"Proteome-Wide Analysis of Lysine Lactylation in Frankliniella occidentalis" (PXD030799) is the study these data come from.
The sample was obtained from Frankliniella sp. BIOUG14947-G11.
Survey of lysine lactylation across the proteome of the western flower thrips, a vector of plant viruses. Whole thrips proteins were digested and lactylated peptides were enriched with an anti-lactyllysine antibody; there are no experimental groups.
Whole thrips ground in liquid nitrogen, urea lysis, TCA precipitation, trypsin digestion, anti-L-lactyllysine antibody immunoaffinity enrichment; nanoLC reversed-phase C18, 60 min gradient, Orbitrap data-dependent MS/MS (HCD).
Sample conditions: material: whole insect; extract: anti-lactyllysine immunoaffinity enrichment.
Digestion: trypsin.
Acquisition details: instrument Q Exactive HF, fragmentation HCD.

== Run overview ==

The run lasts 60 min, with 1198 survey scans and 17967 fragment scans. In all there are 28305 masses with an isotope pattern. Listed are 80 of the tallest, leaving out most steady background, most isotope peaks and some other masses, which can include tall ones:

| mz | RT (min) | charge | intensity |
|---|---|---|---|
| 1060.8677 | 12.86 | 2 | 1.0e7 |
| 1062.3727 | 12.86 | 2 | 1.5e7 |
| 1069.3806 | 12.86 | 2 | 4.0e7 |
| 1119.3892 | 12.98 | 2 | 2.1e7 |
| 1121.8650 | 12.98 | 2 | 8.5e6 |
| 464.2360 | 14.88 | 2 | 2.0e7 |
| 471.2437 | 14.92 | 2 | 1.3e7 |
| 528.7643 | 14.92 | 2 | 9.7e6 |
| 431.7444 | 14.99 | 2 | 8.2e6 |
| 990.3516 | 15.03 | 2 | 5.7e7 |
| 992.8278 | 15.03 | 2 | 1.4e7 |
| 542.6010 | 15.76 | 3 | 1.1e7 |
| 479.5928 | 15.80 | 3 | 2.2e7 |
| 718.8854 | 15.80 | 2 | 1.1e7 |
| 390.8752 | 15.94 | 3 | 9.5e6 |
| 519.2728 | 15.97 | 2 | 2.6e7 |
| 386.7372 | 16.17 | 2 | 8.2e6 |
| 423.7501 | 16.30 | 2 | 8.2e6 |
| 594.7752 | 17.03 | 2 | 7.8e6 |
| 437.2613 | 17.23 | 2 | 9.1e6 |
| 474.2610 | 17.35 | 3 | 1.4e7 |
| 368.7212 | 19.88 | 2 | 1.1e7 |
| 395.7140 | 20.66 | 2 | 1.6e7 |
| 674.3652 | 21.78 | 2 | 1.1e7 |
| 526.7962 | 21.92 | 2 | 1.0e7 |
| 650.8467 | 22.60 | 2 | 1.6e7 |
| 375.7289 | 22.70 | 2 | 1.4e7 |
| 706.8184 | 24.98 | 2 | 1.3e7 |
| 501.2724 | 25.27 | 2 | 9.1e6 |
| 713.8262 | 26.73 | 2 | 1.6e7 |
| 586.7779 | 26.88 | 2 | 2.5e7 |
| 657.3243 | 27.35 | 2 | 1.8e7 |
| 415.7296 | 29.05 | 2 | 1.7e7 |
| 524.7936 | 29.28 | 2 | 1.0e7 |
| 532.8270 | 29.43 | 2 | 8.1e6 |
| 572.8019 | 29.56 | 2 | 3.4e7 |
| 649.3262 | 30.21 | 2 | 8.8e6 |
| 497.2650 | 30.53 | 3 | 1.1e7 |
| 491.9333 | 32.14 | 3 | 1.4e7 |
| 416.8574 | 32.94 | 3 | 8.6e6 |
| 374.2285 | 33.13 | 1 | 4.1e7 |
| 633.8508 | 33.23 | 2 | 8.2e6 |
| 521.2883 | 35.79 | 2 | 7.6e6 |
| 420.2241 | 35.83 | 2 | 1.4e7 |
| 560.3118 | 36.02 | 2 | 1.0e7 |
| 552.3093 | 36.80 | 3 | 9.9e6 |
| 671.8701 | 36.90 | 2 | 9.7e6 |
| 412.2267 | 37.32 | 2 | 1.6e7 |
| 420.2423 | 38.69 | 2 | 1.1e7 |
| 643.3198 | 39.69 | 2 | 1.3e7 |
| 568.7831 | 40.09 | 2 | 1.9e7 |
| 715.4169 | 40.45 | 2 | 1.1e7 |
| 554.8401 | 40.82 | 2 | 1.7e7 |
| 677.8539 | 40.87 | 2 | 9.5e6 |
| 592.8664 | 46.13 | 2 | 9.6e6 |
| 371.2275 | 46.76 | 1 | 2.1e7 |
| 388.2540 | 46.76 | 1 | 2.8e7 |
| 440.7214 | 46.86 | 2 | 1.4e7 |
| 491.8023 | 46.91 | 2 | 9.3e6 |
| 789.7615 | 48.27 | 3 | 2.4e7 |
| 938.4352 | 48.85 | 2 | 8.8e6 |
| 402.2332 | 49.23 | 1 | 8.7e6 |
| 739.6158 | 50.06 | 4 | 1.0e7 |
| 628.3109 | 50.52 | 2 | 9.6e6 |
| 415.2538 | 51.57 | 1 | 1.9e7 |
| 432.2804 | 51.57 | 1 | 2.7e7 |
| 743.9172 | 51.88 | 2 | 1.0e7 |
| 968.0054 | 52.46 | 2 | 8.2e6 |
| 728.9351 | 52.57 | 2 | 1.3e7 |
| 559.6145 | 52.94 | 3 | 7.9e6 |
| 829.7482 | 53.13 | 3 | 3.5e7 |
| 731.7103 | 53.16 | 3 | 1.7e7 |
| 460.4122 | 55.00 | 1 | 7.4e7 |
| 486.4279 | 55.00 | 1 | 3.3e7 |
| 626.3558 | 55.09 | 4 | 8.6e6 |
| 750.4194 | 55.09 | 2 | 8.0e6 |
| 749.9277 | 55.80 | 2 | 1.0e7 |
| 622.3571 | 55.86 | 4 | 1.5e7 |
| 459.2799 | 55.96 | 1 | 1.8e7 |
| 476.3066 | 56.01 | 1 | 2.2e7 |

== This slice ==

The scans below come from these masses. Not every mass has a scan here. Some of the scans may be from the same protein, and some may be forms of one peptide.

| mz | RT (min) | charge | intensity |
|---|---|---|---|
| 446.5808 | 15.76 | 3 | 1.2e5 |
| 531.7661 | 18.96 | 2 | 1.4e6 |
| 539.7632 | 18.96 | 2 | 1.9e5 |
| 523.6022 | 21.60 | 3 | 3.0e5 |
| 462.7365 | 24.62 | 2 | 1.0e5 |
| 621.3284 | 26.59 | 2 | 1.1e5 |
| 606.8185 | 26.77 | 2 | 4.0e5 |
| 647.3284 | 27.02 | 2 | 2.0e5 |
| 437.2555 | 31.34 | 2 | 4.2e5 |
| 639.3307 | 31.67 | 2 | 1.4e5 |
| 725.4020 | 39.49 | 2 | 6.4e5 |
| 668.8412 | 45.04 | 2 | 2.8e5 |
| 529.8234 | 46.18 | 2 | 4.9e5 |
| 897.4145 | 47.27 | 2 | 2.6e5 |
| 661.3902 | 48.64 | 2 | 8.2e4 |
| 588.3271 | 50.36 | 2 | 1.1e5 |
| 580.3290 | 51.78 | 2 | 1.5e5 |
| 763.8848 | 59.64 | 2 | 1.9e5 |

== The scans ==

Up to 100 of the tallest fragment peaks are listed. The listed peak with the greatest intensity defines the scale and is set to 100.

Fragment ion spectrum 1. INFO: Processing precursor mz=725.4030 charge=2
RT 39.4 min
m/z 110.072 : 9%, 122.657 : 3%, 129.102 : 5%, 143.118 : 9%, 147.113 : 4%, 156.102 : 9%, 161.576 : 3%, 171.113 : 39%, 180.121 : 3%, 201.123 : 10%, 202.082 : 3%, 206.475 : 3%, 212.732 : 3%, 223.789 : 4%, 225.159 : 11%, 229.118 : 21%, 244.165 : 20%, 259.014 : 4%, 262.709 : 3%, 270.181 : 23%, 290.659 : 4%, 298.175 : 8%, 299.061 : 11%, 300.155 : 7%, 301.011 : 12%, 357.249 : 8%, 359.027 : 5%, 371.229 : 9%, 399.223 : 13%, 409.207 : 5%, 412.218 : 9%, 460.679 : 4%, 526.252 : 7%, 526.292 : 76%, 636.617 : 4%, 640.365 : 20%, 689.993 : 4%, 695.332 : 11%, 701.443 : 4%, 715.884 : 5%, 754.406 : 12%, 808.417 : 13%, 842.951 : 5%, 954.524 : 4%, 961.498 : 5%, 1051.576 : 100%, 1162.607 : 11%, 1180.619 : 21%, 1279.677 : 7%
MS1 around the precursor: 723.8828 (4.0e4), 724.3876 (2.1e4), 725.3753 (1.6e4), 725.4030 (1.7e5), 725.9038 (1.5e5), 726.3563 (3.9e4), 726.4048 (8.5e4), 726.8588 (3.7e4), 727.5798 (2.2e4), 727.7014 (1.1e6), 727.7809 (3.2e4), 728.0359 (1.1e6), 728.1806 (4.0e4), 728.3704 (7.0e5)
Candidate: VAVEPK(+72.02)NPADLPK
Confidence: good, 90%
Peak labels: 129.102 [y1-H2O]; 143.118 [a2]; 147.113 [y1]; 171.113 [b2]; 201.123 [internal-VE-CO]; 229.118 [internal-VE]; 244.165 [y2]; 270.181 [b3]; 298.175 [internal-PK(+72.02)]; 300.155 [internal-AVE]; 357.249 [y3]; 371.229 [a4]; 399.223 [b4]; 412.218 [internal-PK(+72.02)N]; 526.292 [y9 2+]; 640.365 [y6]; 695.332 [internal-PK(+72.02)NPAD]; 754.406 [y7]; 954.524 [y8]; 961.498 [b9-NH3]; 1051.576 [y9]; 1162.607 [y10-H2O]; 1180.619 [y10]; 1279.677 [y11]

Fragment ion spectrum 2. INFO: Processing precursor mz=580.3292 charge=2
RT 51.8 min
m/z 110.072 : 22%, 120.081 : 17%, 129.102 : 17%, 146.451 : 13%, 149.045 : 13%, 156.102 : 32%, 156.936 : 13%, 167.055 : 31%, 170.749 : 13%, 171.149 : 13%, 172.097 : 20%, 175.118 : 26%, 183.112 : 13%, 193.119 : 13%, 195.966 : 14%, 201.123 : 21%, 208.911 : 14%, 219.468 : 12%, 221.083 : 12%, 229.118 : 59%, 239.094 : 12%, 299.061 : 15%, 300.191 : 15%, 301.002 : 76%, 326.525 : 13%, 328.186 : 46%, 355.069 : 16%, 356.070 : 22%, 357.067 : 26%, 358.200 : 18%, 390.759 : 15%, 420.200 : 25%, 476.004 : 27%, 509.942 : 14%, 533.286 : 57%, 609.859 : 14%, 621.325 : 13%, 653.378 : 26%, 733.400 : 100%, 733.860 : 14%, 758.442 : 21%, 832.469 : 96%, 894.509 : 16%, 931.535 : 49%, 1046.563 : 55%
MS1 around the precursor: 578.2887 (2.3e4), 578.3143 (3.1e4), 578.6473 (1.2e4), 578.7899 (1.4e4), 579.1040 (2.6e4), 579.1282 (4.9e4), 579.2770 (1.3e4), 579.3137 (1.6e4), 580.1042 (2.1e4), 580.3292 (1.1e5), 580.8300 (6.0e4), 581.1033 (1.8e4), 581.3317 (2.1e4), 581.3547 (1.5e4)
Candidate: IDVVK(+72.02)LMNR
Confidence: good, 90%
Peak labels: 175.118 [y1]; 201.123 [a2]; 229.118 [b2]; 300.191 [a3]; 328.186 [b3]; 420.200 [y3]; 533.286 [y4]; 733.400 [y5]; 832.469 [y6]; 931.535 [y7]; 1046.563 [y8]

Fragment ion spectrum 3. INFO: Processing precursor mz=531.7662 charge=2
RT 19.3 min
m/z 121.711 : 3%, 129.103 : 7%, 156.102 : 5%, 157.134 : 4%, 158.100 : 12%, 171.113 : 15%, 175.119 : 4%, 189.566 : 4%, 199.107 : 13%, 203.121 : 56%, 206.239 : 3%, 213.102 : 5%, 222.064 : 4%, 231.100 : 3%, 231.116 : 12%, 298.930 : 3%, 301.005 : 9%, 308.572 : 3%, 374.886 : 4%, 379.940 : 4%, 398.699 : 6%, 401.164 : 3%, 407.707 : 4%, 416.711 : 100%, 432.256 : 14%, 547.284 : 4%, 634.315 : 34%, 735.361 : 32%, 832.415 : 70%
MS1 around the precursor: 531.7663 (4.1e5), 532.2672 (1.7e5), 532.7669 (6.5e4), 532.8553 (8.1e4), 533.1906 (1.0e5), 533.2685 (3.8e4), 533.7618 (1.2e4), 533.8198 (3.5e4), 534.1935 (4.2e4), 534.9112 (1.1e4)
Candidate: MVPTSDK(+72.02)GR
Confidence: good, 90%
Peak labels: 171.113 [internal-PT-CO]; 175.119 [y1]; 199.107 [internal-PT]; 203.121 [a2]; 231.116 [b2]; 401.164 [internal-PTSD]; 407.707 [y7-H2O 2+]; 416.711 [y7 2+]; 432.256 [y3]; 547.284 [y4]; 634.315 [y5]; 735.361 [y6]; 832.415 [y7]

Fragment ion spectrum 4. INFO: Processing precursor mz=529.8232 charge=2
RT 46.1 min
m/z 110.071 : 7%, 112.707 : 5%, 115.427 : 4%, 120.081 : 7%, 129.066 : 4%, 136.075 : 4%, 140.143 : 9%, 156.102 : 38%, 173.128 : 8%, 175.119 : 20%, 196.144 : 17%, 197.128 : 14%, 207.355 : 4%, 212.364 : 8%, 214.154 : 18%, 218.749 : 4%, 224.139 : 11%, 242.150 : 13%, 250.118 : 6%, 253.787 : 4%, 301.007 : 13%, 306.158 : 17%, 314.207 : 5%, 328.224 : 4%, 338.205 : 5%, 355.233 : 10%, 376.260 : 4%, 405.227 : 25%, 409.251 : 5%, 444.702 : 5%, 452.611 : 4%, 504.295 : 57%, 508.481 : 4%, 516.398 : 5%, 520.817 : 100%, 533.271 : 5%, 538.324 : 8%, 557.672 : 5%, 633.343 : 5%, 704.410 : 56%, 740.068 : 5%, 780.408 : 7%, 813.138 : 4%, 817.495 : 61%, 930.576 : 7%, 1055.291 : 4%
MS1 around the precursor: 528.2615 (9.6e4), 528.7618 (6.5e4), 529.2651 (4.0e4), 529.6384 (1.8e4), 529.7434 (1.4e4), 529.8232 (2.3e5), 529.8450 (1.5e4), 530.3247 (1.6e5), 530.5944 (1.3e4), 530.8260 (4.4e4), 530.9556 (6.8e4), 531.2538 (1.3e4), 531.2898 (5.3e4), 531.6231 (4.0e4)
Candidate: QLLK(+72.02)VVMR
Confidence: good, 90%
Peak labels: 175.119 [y1]; 214.154 [a2]; 224.139 [b2-H2O]; 242.150 [b2]; 306.158 [y2]; 314.207 [internal-LK(+72.02)]; 338.205 [b3-NH3]; 355.233 [b3]; 405.227 [y3]; 409.251 [y6 2+]; 504.295 [y4]; 520.817 [prec-H2O 2+]; 538.324 [b4-NH3]; 704.410 [y5]; 817.495 [y6]; 930.576 [y7]

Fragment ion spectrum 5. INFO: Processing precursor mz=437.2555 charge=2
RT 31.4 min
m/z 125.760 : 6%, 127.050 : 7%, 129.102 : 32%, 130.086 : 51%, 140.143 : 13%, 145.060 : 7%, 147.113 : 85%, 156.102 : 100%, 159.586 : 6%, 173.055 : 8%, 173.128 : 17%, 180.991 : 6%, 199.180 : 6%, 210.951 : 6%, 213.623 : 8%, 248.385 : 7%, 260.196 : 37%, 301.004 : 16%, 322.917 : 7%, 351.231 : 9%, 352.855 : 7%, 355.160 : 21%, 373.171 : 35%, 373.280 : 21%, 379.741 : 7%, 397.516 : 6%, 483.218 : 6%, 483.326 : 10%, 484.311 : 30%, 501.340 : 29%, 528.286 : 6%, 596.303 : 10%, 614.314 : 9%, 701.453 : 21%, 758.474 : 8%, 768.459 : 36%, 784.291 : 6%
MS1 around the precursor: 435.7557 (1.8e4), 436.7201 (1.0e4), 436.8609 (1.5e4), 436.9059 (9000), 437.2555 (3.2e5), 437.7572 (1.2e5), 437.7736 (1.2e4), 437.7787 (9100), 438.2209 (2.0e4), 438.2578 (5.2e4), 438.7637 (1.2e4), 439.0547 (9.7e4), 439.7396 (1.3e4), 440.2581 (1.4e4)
Candidate: DGK(+72.02)QLLK
Confidence: good, 90%
Peak labels: 129.102 [y1-H2O]; 130.086 [y1-NH3]; 145.060 [a2]; 147.113 [y1]; 173.055 [b2]; 260.196 [y2]; 351.231 [y5 2+]; 355.160 [b3-H2O]; 373.171 [b3]; 373.280 [y3]; 379.741 [y6 2+]; 483.218 [b4-H2O]; 483.326 [y4-H2O]; 484.311 [y4-NH3]; 501.340 [y4]; 596.303 [b5-H2O]; 614.314 [b5]; 701.453 [y5]; 758.474 [y6]

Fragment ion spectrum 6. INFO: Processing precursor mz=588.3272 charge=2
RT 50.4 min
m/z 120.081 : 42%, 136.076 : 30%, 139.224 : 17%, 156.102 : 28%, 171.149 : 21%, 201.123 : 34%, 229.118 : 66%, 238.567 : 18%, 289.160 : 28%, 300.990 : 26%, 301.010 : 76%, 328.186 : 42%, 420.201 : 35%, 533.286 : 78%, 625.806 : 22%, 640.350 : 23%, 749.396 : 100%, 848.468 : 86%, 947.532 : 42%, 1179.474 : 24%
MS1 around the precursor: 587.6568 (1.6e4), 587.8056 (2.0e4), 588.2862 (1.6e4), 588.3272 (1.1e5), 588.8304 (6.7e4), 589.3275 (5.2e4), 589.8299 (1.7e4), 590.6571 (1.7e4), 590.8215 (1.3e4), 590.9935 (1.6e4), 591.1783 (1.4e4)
Compared with scan 2, this peptide measures about 16.00 Da heavier. Shared peaks include scan 2's b2 and b3. Moved by the same mass: scan 2's y5 to 749.396, y6 to 848.468, y7 to 947.532.
Candidate: IDVVK(+72.02)LM(+15.99)NR
Confidence: good, 90%
Peak labels: 201.123 [a2]; 229.118 [b2]; 289.160 [y2]; 328.186 [b3]; 749.396 [y5]; 848.468 [y6]; 947.532 [y7]

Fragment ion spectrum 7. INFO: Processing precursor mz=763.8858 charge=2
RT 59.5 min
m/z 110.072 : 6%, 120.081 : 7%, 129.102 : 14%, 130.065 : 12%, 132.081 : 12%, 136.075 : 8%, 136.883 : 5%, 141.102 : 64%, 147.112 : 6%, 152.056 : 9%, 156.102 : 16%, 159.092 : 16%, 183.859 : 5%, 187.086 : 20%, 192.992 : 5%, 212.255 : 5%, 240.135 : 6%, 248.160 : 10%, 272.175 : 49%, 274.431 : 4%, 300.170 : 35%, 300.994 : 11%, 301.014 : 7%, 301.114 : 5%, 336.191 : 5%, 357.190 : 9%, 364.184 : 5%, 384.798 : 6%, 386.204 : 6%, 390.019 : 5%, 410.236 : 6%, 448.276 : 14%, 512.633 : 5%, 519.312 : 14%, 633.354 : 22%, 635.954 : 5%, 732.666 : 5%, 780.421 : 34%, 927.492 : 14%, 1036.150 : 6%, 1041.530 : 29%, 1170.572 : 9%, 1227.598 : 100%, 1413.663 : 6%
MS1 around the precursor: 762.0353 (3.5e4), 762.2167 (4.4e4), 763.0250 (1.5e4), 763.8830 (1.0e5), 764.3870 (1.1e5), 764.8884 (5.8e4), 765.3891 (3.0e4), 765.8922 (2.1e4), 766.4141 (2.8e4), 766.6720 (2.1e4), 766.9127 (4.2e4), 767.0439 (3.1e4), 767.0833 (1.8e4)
Candidate: LWGENFFNAK(+72.02)TK
Confidence: good, 90%
Peak labels: 120.081 [immonium F]; 129.102 [y1-H2O]; 147.112 [y1]; 159.092 [immonium W]; 248.160 [y2]; 272.175 [a2]; 300.170 [b2]; 301.114 [internal-GEN]; 357.190 [b3]; 386.204 [internal-NAK(+72.02)]; 448.276 [y3]; 519.312 [y4]; 633.354 [y5]; 780.421 [y6]; 927.492 [y7]; 1041.530 [y8]; 1170.572 [y9]; 1227.598 [y10]; 1413.663 [y11]

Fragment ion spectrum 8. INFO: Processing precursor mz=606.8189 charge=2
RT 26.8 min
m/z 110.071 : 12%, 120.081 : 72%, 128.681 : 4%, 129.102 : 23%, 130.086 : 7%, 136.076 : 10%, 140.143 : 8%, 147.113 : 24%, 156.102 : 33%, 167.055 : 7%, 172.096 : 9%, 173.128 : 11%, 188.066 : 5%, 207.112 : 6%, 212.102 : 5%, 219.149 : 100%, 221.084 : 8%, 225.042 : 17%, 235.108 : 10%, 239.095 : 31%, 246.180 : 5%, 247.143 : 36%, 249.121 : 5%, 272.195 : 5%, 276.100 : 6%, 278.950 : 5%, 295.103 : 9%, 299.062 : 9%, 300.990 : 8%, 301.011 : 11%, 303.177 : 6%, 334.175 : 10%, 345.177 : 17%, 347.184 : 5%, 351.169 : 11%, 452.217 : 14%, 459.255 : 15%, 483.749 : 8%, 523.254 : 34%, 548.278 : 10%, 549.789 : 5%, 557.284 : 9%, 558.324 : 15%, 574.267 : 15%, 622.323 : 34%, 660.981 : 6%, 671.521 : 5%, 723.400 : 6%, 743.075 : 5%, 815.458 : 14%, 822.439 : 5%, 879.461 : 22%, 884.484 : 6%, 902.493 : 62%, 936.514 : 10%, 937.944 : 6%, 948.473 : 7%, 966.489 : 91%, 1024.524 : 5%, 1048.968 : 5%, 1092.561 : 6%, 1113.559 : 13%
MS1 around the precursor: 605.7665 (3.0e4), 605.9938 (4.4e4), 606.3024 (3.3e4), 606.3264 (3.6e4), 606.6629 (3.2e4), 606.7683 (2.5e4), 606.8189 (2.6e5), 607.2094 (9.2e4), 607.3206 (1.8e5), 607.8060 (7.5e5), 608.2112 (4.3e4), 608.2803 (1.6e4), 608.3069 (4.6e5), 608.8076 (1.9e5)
Candidate: VFSGK(+72.02)VATGM(+15.99)K
Confidence: good, 90%
Peak labels: 120.081 [immonium F]; 129.102 [y1-H2O]; 130.086 [y1-NH3]; 147.113 [y1]; 207.112 [internal-FS-CO]; 219.149 [a2]; 235.108 [internal-FS]; 247.143 [b2]; 334.175 [b3]; 345.177 [internal-SGK(+72.02)]; 351.169 [y3]; 452.217 [y4]; 459.255 [y5-CH4SO]; 483.749 [y9 2+]; 523.254 [y5]; 548.278 [y10-H2O 2+]; 557.284 [y10 2+]; 558.324 [y6-CH4SO]; 622.323 [y6]; 815.458 [y8-CH4SO]; 822.439 [y7]; 879.461 [y8]; 902.493 [y9-CH4SO]; 948.473 [y9-H2O]; 966.489 [y9]; 1113.559 [y10]

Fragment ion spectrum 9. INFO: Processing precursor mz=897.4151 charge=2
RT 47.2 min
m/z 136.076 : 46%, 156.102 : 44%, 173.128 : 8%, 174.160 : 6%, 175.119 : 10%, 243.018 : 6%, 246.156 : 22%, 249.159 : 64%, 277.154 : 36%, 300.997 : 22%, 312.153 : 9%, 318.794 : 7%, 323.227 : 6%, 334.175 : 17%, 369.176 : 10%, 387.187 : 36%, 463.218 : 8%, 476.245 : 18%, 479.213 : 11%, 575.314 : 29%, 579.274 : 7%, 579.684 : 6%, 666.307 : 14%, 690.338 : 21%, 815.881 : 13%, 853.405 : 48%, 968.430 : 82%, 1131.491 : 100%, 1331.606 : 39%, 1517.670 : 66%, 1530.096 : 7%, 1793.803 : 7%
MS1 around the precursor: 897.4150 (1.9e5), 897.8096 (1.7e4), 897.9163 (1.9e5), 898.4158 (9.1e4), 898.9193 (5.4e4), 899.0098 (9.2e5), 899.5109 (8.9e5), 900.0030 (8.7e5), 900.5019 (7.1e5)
Candidate: YLGEK(+72.02)YDYDVTEAR
Confidence: good, 90%
Peak labels: 136.076 [immonium Y]; 175.119 [y1]; 246.156 [y2]; 249.159 [a2]; 277.154 [b2]; 334.175 [b3]; 369.176 [internal-GEK(+72.02)-H2O]; 387.187 [internal-GEK(+72.02)]; 463.218 [b4]; 476.245 [y4]; 479.213 [internal-K(+72.02)YD]; 575.314 [y5]; 666.307 [y10 2+]; 690.338 [y6]; 815.881 [y13 2+]; 853.405 [y7]; 968.430 [y8]; 1131.491 [y9]; 1331.606 [y10]; 1517.670 [y12]

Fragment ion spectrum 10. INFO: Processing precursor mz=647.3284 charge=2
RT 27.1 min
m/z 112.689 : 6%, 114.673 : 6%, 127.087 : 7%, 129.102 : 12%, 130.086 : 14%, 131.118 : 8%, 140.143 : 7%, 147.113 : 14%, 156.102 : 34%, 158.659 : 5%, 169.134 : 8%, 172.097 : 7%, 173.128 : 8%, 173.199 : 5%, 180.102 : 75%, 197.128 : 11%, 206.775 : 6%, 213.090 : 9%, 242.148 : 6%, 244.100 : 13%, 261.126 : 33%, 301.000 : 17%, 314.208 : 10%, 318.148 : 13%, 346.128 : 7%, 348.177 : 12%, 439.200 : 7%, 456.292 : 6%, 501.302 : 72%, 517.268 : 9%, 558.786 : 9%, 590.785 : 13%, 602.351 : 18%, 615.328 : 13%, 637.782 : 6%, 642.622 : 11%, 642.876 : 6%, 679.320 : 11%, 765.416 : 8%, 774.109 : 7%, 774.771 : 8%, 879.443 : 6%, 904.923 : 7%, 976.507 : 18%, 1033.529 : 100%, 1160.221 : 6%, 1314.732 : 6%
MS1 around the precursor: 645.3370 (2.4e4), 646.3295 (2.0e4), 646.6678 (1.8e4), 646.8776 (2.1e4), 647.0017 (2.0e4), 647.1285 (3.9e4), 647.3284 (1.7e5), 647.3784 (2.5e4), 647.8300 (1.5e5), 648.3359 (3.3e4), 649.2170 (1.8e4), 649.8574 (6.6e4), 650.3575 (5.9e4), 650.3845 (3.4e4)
Candidate: IM(+15.99)GPNYTPGK(+72.02)K
Confidence: good, 85%
Peak labels: 129.102 [y1-H2O]; 130.086 [y1-NH3]; 147.113 [y1]; 197.128 [b2-CH4SO]; 261.126 [b2]; 318.148 [b3]; 501.302 [y4]; 517.268 [y9 2+]; 558.786 [y10-CH4SO 2+]; 590.785 [y10 2+]; 602.351 [y5]; 615.328 [prec-CH4SO 2+]; 765.416 [y6]; 976.507 [y8]; 1033.529 [y9]

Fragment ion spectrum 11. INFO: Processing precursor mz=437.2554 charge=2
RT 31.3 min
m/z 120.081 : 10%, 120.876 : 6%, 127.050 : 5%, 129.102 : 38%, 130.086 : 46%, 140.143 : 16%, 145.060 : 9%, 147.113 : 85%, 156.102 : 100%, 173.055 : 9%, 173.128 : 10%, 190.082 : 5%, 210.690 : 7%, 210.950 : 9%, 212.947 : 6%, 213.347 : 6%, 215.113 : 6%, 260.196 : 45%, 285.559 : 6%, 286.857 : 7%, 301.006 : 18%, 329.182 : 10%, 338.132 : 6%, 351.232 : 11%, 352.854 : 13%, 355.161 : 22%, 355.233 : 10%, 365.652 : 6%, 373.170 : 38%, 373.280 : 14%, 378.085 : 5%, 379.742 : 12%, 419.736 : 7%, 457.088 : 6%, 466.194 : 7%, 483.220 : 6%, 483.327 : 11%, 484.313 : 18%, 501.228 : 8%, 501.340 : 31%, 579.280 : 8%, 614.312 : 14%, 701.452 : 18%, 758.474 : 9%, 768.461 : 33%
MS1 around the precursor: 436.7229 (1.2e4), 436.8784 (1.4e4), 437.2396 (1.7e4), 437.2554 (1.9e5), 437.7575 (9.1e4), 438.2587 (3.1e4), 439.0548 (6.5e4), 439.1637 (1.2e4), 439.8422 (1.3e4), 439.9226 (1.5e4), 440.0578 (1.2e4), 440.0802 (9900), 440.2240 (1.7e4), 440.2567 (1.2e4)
Same precursor as scan 5 and at about the same time. Recurring here: that scan's y1, y2, y3, y4, y5, y5 2+, y6 and y6 2+.
Candidate: DGK(+72.02)QLLK
Confidence: good, 90%
Peak labels: 129.102 [y1-H2O]; 130.086 [y1-NH3]; 145.060 [a2]; 147.113 [y1]; 173.055 [b2]; 260.196 [y2]; 329.182 [internal-K(+72.02)Q]; 351.232 [y5 2+]; 355.161 [b3-H2O]; 355.233 [internal-QLL]; 373.170 [b3]; 373.280 [y3]; 379.742 [y6 2+]; 483.220 [b4-H2O]; 483.327 [y4-H2O]; 484.313 [y4-NH3]; 501.228 [b4]; 501.340 [y4]; 614.312 [b5]; 701.452 [y5]; 758.474 [y6]

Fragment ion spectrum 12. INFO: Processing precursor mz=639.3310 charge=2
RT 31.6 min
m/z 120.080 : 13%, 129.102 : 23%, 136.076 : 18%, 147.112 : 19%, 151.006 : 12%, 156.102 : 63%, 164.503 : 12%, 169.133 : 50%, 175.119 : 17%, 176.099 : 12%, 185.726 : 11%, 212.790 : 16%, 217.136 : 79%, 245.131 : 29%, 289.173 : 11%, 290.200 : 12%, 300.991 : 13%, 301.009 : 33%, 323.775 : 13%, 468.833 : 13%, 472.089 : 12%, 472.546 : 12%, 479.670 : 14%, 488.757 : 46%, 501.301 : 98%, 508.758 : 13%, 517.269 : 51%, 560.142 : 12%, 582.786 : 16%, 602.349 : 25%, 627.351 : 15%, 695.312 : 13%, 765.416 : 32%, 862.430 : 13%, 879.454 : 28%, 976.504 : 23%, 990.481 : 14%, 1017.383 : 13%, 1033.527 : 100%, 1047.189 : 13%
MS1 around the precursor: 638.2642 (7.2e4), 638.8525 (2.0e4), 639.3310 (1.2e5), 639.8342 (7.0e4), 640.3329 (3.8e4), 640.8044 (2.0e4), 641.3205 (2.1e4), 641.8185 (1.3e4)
Against scan 10, the neutral mass is about 15.99 Da lighter. The peaks in common include that scan's y1, y4, y5, y6, y8, y9 and y9 2+. Moved by the same mass, divided by the ion's charge: scan 10's b2 to 245.131, y10 2+ to 582.786.
Candidate: IMGPNYTPGK(+72.02)K
Confidence: fair, 80%
Peak labels: 129.102 [y1-H2O]; 136.076 [immonium Y]; 147.112 [y1]; 217.136 [a2]; 245.131 [b2]; 488.757 [y8 2+]; 501.301 [y4]; 508.758 [y9-NH3 2+]; 517.269 [y9 2+]; 582.786 [y10 2+]; 602.349 [y5]; 765.416 [y6]; 862.430 [y7-NH3]; 879.454 [y7]; 976.504 [y8]; 1033.527 [y9]

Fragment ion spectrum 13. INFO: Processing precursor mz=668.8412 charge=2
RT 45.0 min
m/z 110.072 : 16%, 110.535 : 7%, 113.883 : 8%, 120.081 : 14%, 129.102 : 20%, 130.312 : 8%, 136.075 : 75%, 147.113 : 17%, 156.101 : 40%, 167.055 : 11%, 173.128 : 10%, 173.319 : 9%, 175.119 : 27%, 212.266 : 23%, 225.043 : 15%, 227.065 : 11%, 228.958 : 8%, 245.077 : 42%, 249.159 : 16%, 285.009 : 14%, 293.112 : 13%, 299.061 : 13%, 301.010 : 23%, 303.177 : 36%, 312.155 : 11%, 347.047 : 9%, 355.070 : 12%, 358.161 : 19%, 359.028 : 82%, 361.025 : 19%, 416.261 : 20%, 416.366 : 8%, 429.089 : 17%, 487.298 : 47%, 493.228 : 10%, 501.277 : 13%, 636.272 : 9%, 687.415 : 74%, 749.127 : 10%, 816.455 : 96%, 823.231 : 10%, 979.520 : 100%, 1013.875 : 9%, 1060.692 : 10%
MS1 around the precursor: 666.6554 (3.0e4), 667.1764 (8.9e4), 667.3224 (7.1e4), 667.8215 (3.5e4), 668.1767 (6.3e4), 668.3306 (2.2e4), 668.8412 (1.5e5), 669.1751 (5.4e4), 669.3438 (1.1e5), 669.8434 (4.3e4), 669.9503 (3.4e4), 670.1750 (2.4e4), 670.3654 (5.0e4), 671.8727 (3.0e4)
Candidate: EDLYEK(+72.02)AIQR
Confidence: good, 90%
Peak labels: 136.075 [immonium Y]; 175.119 [y1]; 227.065 [b2-H2O]; 245.077 [b2]; 293.112 [internal-YE]; 303.177 [y2]; 358.161 [b3]; 416.261 [y3]; 487.298 [y4]; 493.228 [internal-YEK(+72.02)]; 687.415 [y5]; 816.455 [y6]; 979.520 [y7]

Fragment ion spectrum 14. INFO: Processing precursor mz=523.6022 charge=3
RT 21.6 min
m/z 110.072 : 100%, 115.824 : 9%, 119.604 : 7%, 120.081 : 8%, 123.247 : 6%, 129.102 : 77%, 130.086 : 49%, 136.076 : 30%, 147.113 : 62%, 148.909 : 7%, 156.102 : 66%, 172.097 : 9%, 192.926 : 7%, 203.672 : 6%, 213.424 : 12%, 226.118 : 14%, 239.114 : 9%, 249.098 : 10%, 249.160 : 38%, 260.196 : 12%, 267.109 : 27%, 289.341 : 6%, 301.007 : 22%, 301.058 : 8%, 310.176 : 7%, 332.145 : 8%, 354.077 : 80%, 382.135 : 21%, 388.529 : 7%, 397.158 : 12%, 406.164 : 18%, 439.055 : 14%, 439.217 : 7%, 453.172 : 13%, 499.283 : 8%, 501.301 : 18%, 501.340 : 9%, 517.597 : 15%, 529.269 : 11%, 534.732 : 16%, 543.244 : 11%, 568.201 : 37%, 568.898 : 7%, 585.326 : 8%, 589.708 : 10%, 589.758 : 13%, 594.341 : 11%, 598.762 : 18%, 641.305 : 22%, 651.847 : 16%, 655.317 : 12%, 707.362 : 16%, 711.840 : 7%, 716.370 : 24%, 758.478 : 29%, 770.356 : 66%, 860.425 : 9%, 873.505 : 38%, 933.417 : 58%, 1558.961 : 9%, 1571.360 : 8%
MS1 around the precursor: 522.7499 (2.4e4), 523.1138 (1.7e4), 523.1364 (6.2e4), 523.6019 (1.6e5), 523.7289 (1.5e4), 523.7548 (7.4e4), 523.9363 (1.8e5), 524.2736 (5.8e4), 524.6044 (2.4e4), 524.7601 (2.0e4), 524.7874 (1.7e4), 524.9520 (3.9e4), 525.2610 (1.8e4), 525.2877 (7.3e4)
Against scan 5, this peptide measures about 695.29 Da heavier. The peaks in common include scan 5's y1, y2, y4 and y6.
Candidate: HEDADKDGK(+72.02)QLLK
Confidence: good, 90%
Peak labels: 110.072 [immonium H]; 129.102 [y1-H2O]; 130.086 [y1-NH3]; 147.113 [y1]; 239.114 [a2]; 249.098 [b2-H2O]; 260.196 [y2]; 267.109 [b2]; 382.135 [b3]; 397.158 [b7-H2O 2+]; 406.164 [b7 2+]; 453.172 [b4]; 501.301 [y8 2+]; 501.340 [y4]; 517.597 [prec-H2O 3+]; 534.732 [b9 2+]; 568.201 [b5]; 585.326 [y10-H2O 2+]; 589.758 [b10-H2O 2+]; 594.341 [y10 2+]; 598.762 [b10 2+]; 651.847 [y11 2+]; 707.362 [y12-H2O 2+]; 711.840 [b12 2+]; 716.370 [y12 2+]; 758.478 [y6]; 873.505 [y7]

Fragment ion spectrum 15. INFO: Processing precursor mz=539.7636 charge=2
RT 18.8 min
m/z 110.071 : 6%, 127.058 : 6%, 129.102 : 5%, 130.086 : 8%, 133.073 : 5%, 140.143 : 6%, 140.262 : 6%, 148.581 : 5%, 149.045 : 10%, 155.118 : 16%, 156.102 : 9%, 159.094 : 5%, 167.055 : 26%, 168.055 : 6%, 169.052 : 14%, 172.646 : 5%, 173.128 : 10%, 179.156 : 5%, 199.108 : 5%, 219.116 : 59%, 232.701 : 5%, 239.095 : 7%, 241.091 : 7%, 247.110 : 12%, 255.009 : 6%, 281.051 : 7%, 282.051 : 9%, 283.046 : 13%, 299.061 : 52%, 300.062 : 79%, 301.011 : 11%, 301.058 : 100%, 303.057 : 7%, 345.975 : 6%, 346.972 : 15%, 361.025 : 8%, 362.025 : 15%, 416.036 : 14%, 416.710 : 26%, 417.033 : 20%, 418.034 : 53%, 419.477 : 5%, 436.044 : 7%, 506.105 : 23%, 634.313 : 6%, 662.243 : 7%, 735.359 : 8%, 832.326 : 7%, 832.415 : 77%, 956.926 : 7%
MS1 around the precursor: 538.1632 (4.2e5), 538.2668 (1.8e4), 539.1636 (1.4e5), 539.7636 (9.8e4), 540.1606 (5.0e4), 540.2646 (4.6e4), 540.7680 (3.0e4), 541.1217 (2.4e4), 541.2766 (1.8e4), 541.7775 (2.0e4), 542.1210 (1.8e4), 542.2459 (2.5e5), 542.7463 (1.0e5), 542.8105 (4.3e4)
Candidate: M(+15.99)VPTSDK(+72.02)GR
Confidence: speculative, 35%
Peak labels: 219.116 [a2]; 247.110 [b2]; 416.710 [y7 2+]; 634.313 [y5]; 735.359 [y6]; 832.415 [y7]

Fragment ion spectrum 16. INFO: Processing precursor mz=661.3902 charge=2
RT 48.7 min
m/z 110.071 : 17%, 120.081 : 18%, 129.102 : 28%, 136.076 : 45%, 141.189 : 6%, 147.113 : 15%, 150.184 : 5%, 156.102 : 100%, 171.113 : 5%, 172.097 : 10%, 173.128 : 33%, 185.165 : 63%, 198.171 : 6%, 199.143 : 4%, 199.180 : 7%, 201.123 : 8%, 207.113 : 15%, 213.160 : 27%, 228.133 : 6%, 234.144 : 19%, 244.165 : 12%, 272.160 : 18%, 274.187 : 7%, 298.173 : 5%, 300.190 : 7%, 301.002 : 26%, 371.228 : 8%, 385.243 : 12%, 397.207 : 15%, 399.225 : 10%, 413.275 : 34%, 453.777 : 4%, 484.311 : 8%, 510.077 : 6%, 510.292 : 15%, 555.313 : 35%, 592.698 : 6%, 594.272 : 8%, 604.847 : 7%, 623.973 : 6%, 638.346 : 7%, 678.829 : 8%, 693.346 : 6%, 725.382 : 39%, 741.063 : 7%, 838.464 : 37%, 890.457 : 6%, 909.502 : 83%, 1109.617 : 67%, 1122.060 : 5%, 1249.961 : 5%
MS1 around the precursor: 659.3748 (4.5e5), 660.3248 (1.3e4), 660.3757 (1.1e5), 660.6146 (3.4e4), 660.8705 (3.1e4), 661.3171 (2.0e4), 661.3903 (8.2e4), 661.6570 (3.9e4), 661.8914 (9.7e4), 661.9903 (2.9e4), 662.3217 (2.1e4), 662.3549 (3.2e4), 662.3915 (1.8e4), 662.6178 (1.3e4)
Candidate: LVK(+72.02)ALSQLYSK
Confidence: good, 90%
Peak labels: 129.102 [y1-H2O]; 136.076 [immonium Y]; 147.113 [y1]; 173.128 [internal-LS-CO]; 185.165 [a2]; 201.123 [internal-LS]; 213.160 [b2]; 234.144 [y2]; 244.165 [internal-K(+72.02)A-CO]; 272.160 [internal-K(+72.02)A]; 300.190 [internal-VK(+72.02)]; 371.228 [internal-VK(+72.02)A]; 385.243 [internal-K(+72.02)AL]; 397.207 [y3]; 413.275 [b3]; 484.311 [b4]; 510.292 [y4]; 555.313 [y9 2+]; 604.847 [y10 2+]; 638.346 [y5]; 725.382 [y6]; 838.464 [y7]; 909.502 [y8]; 1109.617 [y9]

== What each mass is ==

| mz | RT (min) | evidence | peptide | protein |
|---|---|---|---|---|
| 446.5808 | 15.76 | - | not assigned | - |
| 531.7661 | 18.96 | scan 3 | MVPTSDK(+72.02)GR | Translation elongation factor 2 (A0A6J1T4J1) |
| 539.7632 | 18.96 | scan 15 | M(+15.99)VPTSDK(+72.02)GR (only a guess) | Translation elongation factor 2 (A0A6J1T4J1), if the peptide is right |
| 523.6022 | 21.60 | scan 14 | HEDADKDGK(+72.02)QLLK | Translation elongation factor 2 (A0A6J1T4J1) |
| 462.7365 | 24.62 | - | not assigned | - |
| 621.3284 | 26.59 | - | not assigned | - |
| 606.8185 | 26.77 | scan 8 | VFSGK(+72.02)VATGM(+15.99)K | Translation elongation factor 2 (A0A6J1T4J1) |
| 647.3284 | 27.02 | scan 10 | IM(+15.99)GPNYTPGK(+72.02)K | Translation elongation factor 2 (A0A6J1T4J1) |
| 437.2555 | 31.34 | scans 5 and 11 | DGK(+72.02)QLLK | Translation elongation factor 2 (A0A6J1T4J1) |
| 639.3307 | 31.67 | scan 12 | IMGPNYTPGK(+72.02)K (uncertain) | Translation elongation factor 2 (A0A6J1T4J1), if the peptide is right |
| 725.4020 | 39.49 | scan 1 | VAVEPK(+72.02)NPADLPK | Translation elongation factor 2 (A0A6J1T4J1) |
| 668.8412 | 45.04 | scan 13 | EDLYEK(+72.02)AIQR | Translation elongation factor 2 (A0A6J1T4J1) |
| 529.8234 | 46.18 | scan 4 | QLLK(+72.02)VVMR | Translation elongation factor 2 (A0A6J1T4J1) |
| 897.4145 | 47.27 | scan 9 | YLGEK(+72.02)YDYDVTEAR | Translation elongation factor 2 (A0A6J1T4J1) |
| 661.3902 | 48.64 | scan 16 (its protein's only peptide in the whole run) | LVK(+72.02)ALSQLYSK | Kynurenine aminotransferase (A0A6J1SMM7) (rests on one peptide) |
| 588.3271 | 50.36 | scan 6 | IDVVK(+72.02)LM(+15.99)NR | Translation elongation factor 2 (A0A6J1T4J1) |
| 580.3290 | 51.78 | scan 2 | IDVVK(+72.02)LMNR | Translation elongation factor 2 (A0A6J1T4J1) |
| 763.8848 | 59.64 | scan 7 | LWGENFFNAK(+72.02)TK | Translation elongation factor 2 (A0A6J1T4J1) |

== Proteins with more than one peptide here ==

- Scans 1, 2, 3, 4, 5, 6, 7, 8, 9, 10, 11, 13 and 14: 11 peptides of Translation elongation factor 2 (LOC113213389, A0A6J1T4J1, Frankliniella occidentalis). These scans cover residues 241-261, 311-327, 387-395, 402-412, 415-435, 493-505 and 620-633 of its 844 residues. Scans 12 and 15 may belong here too.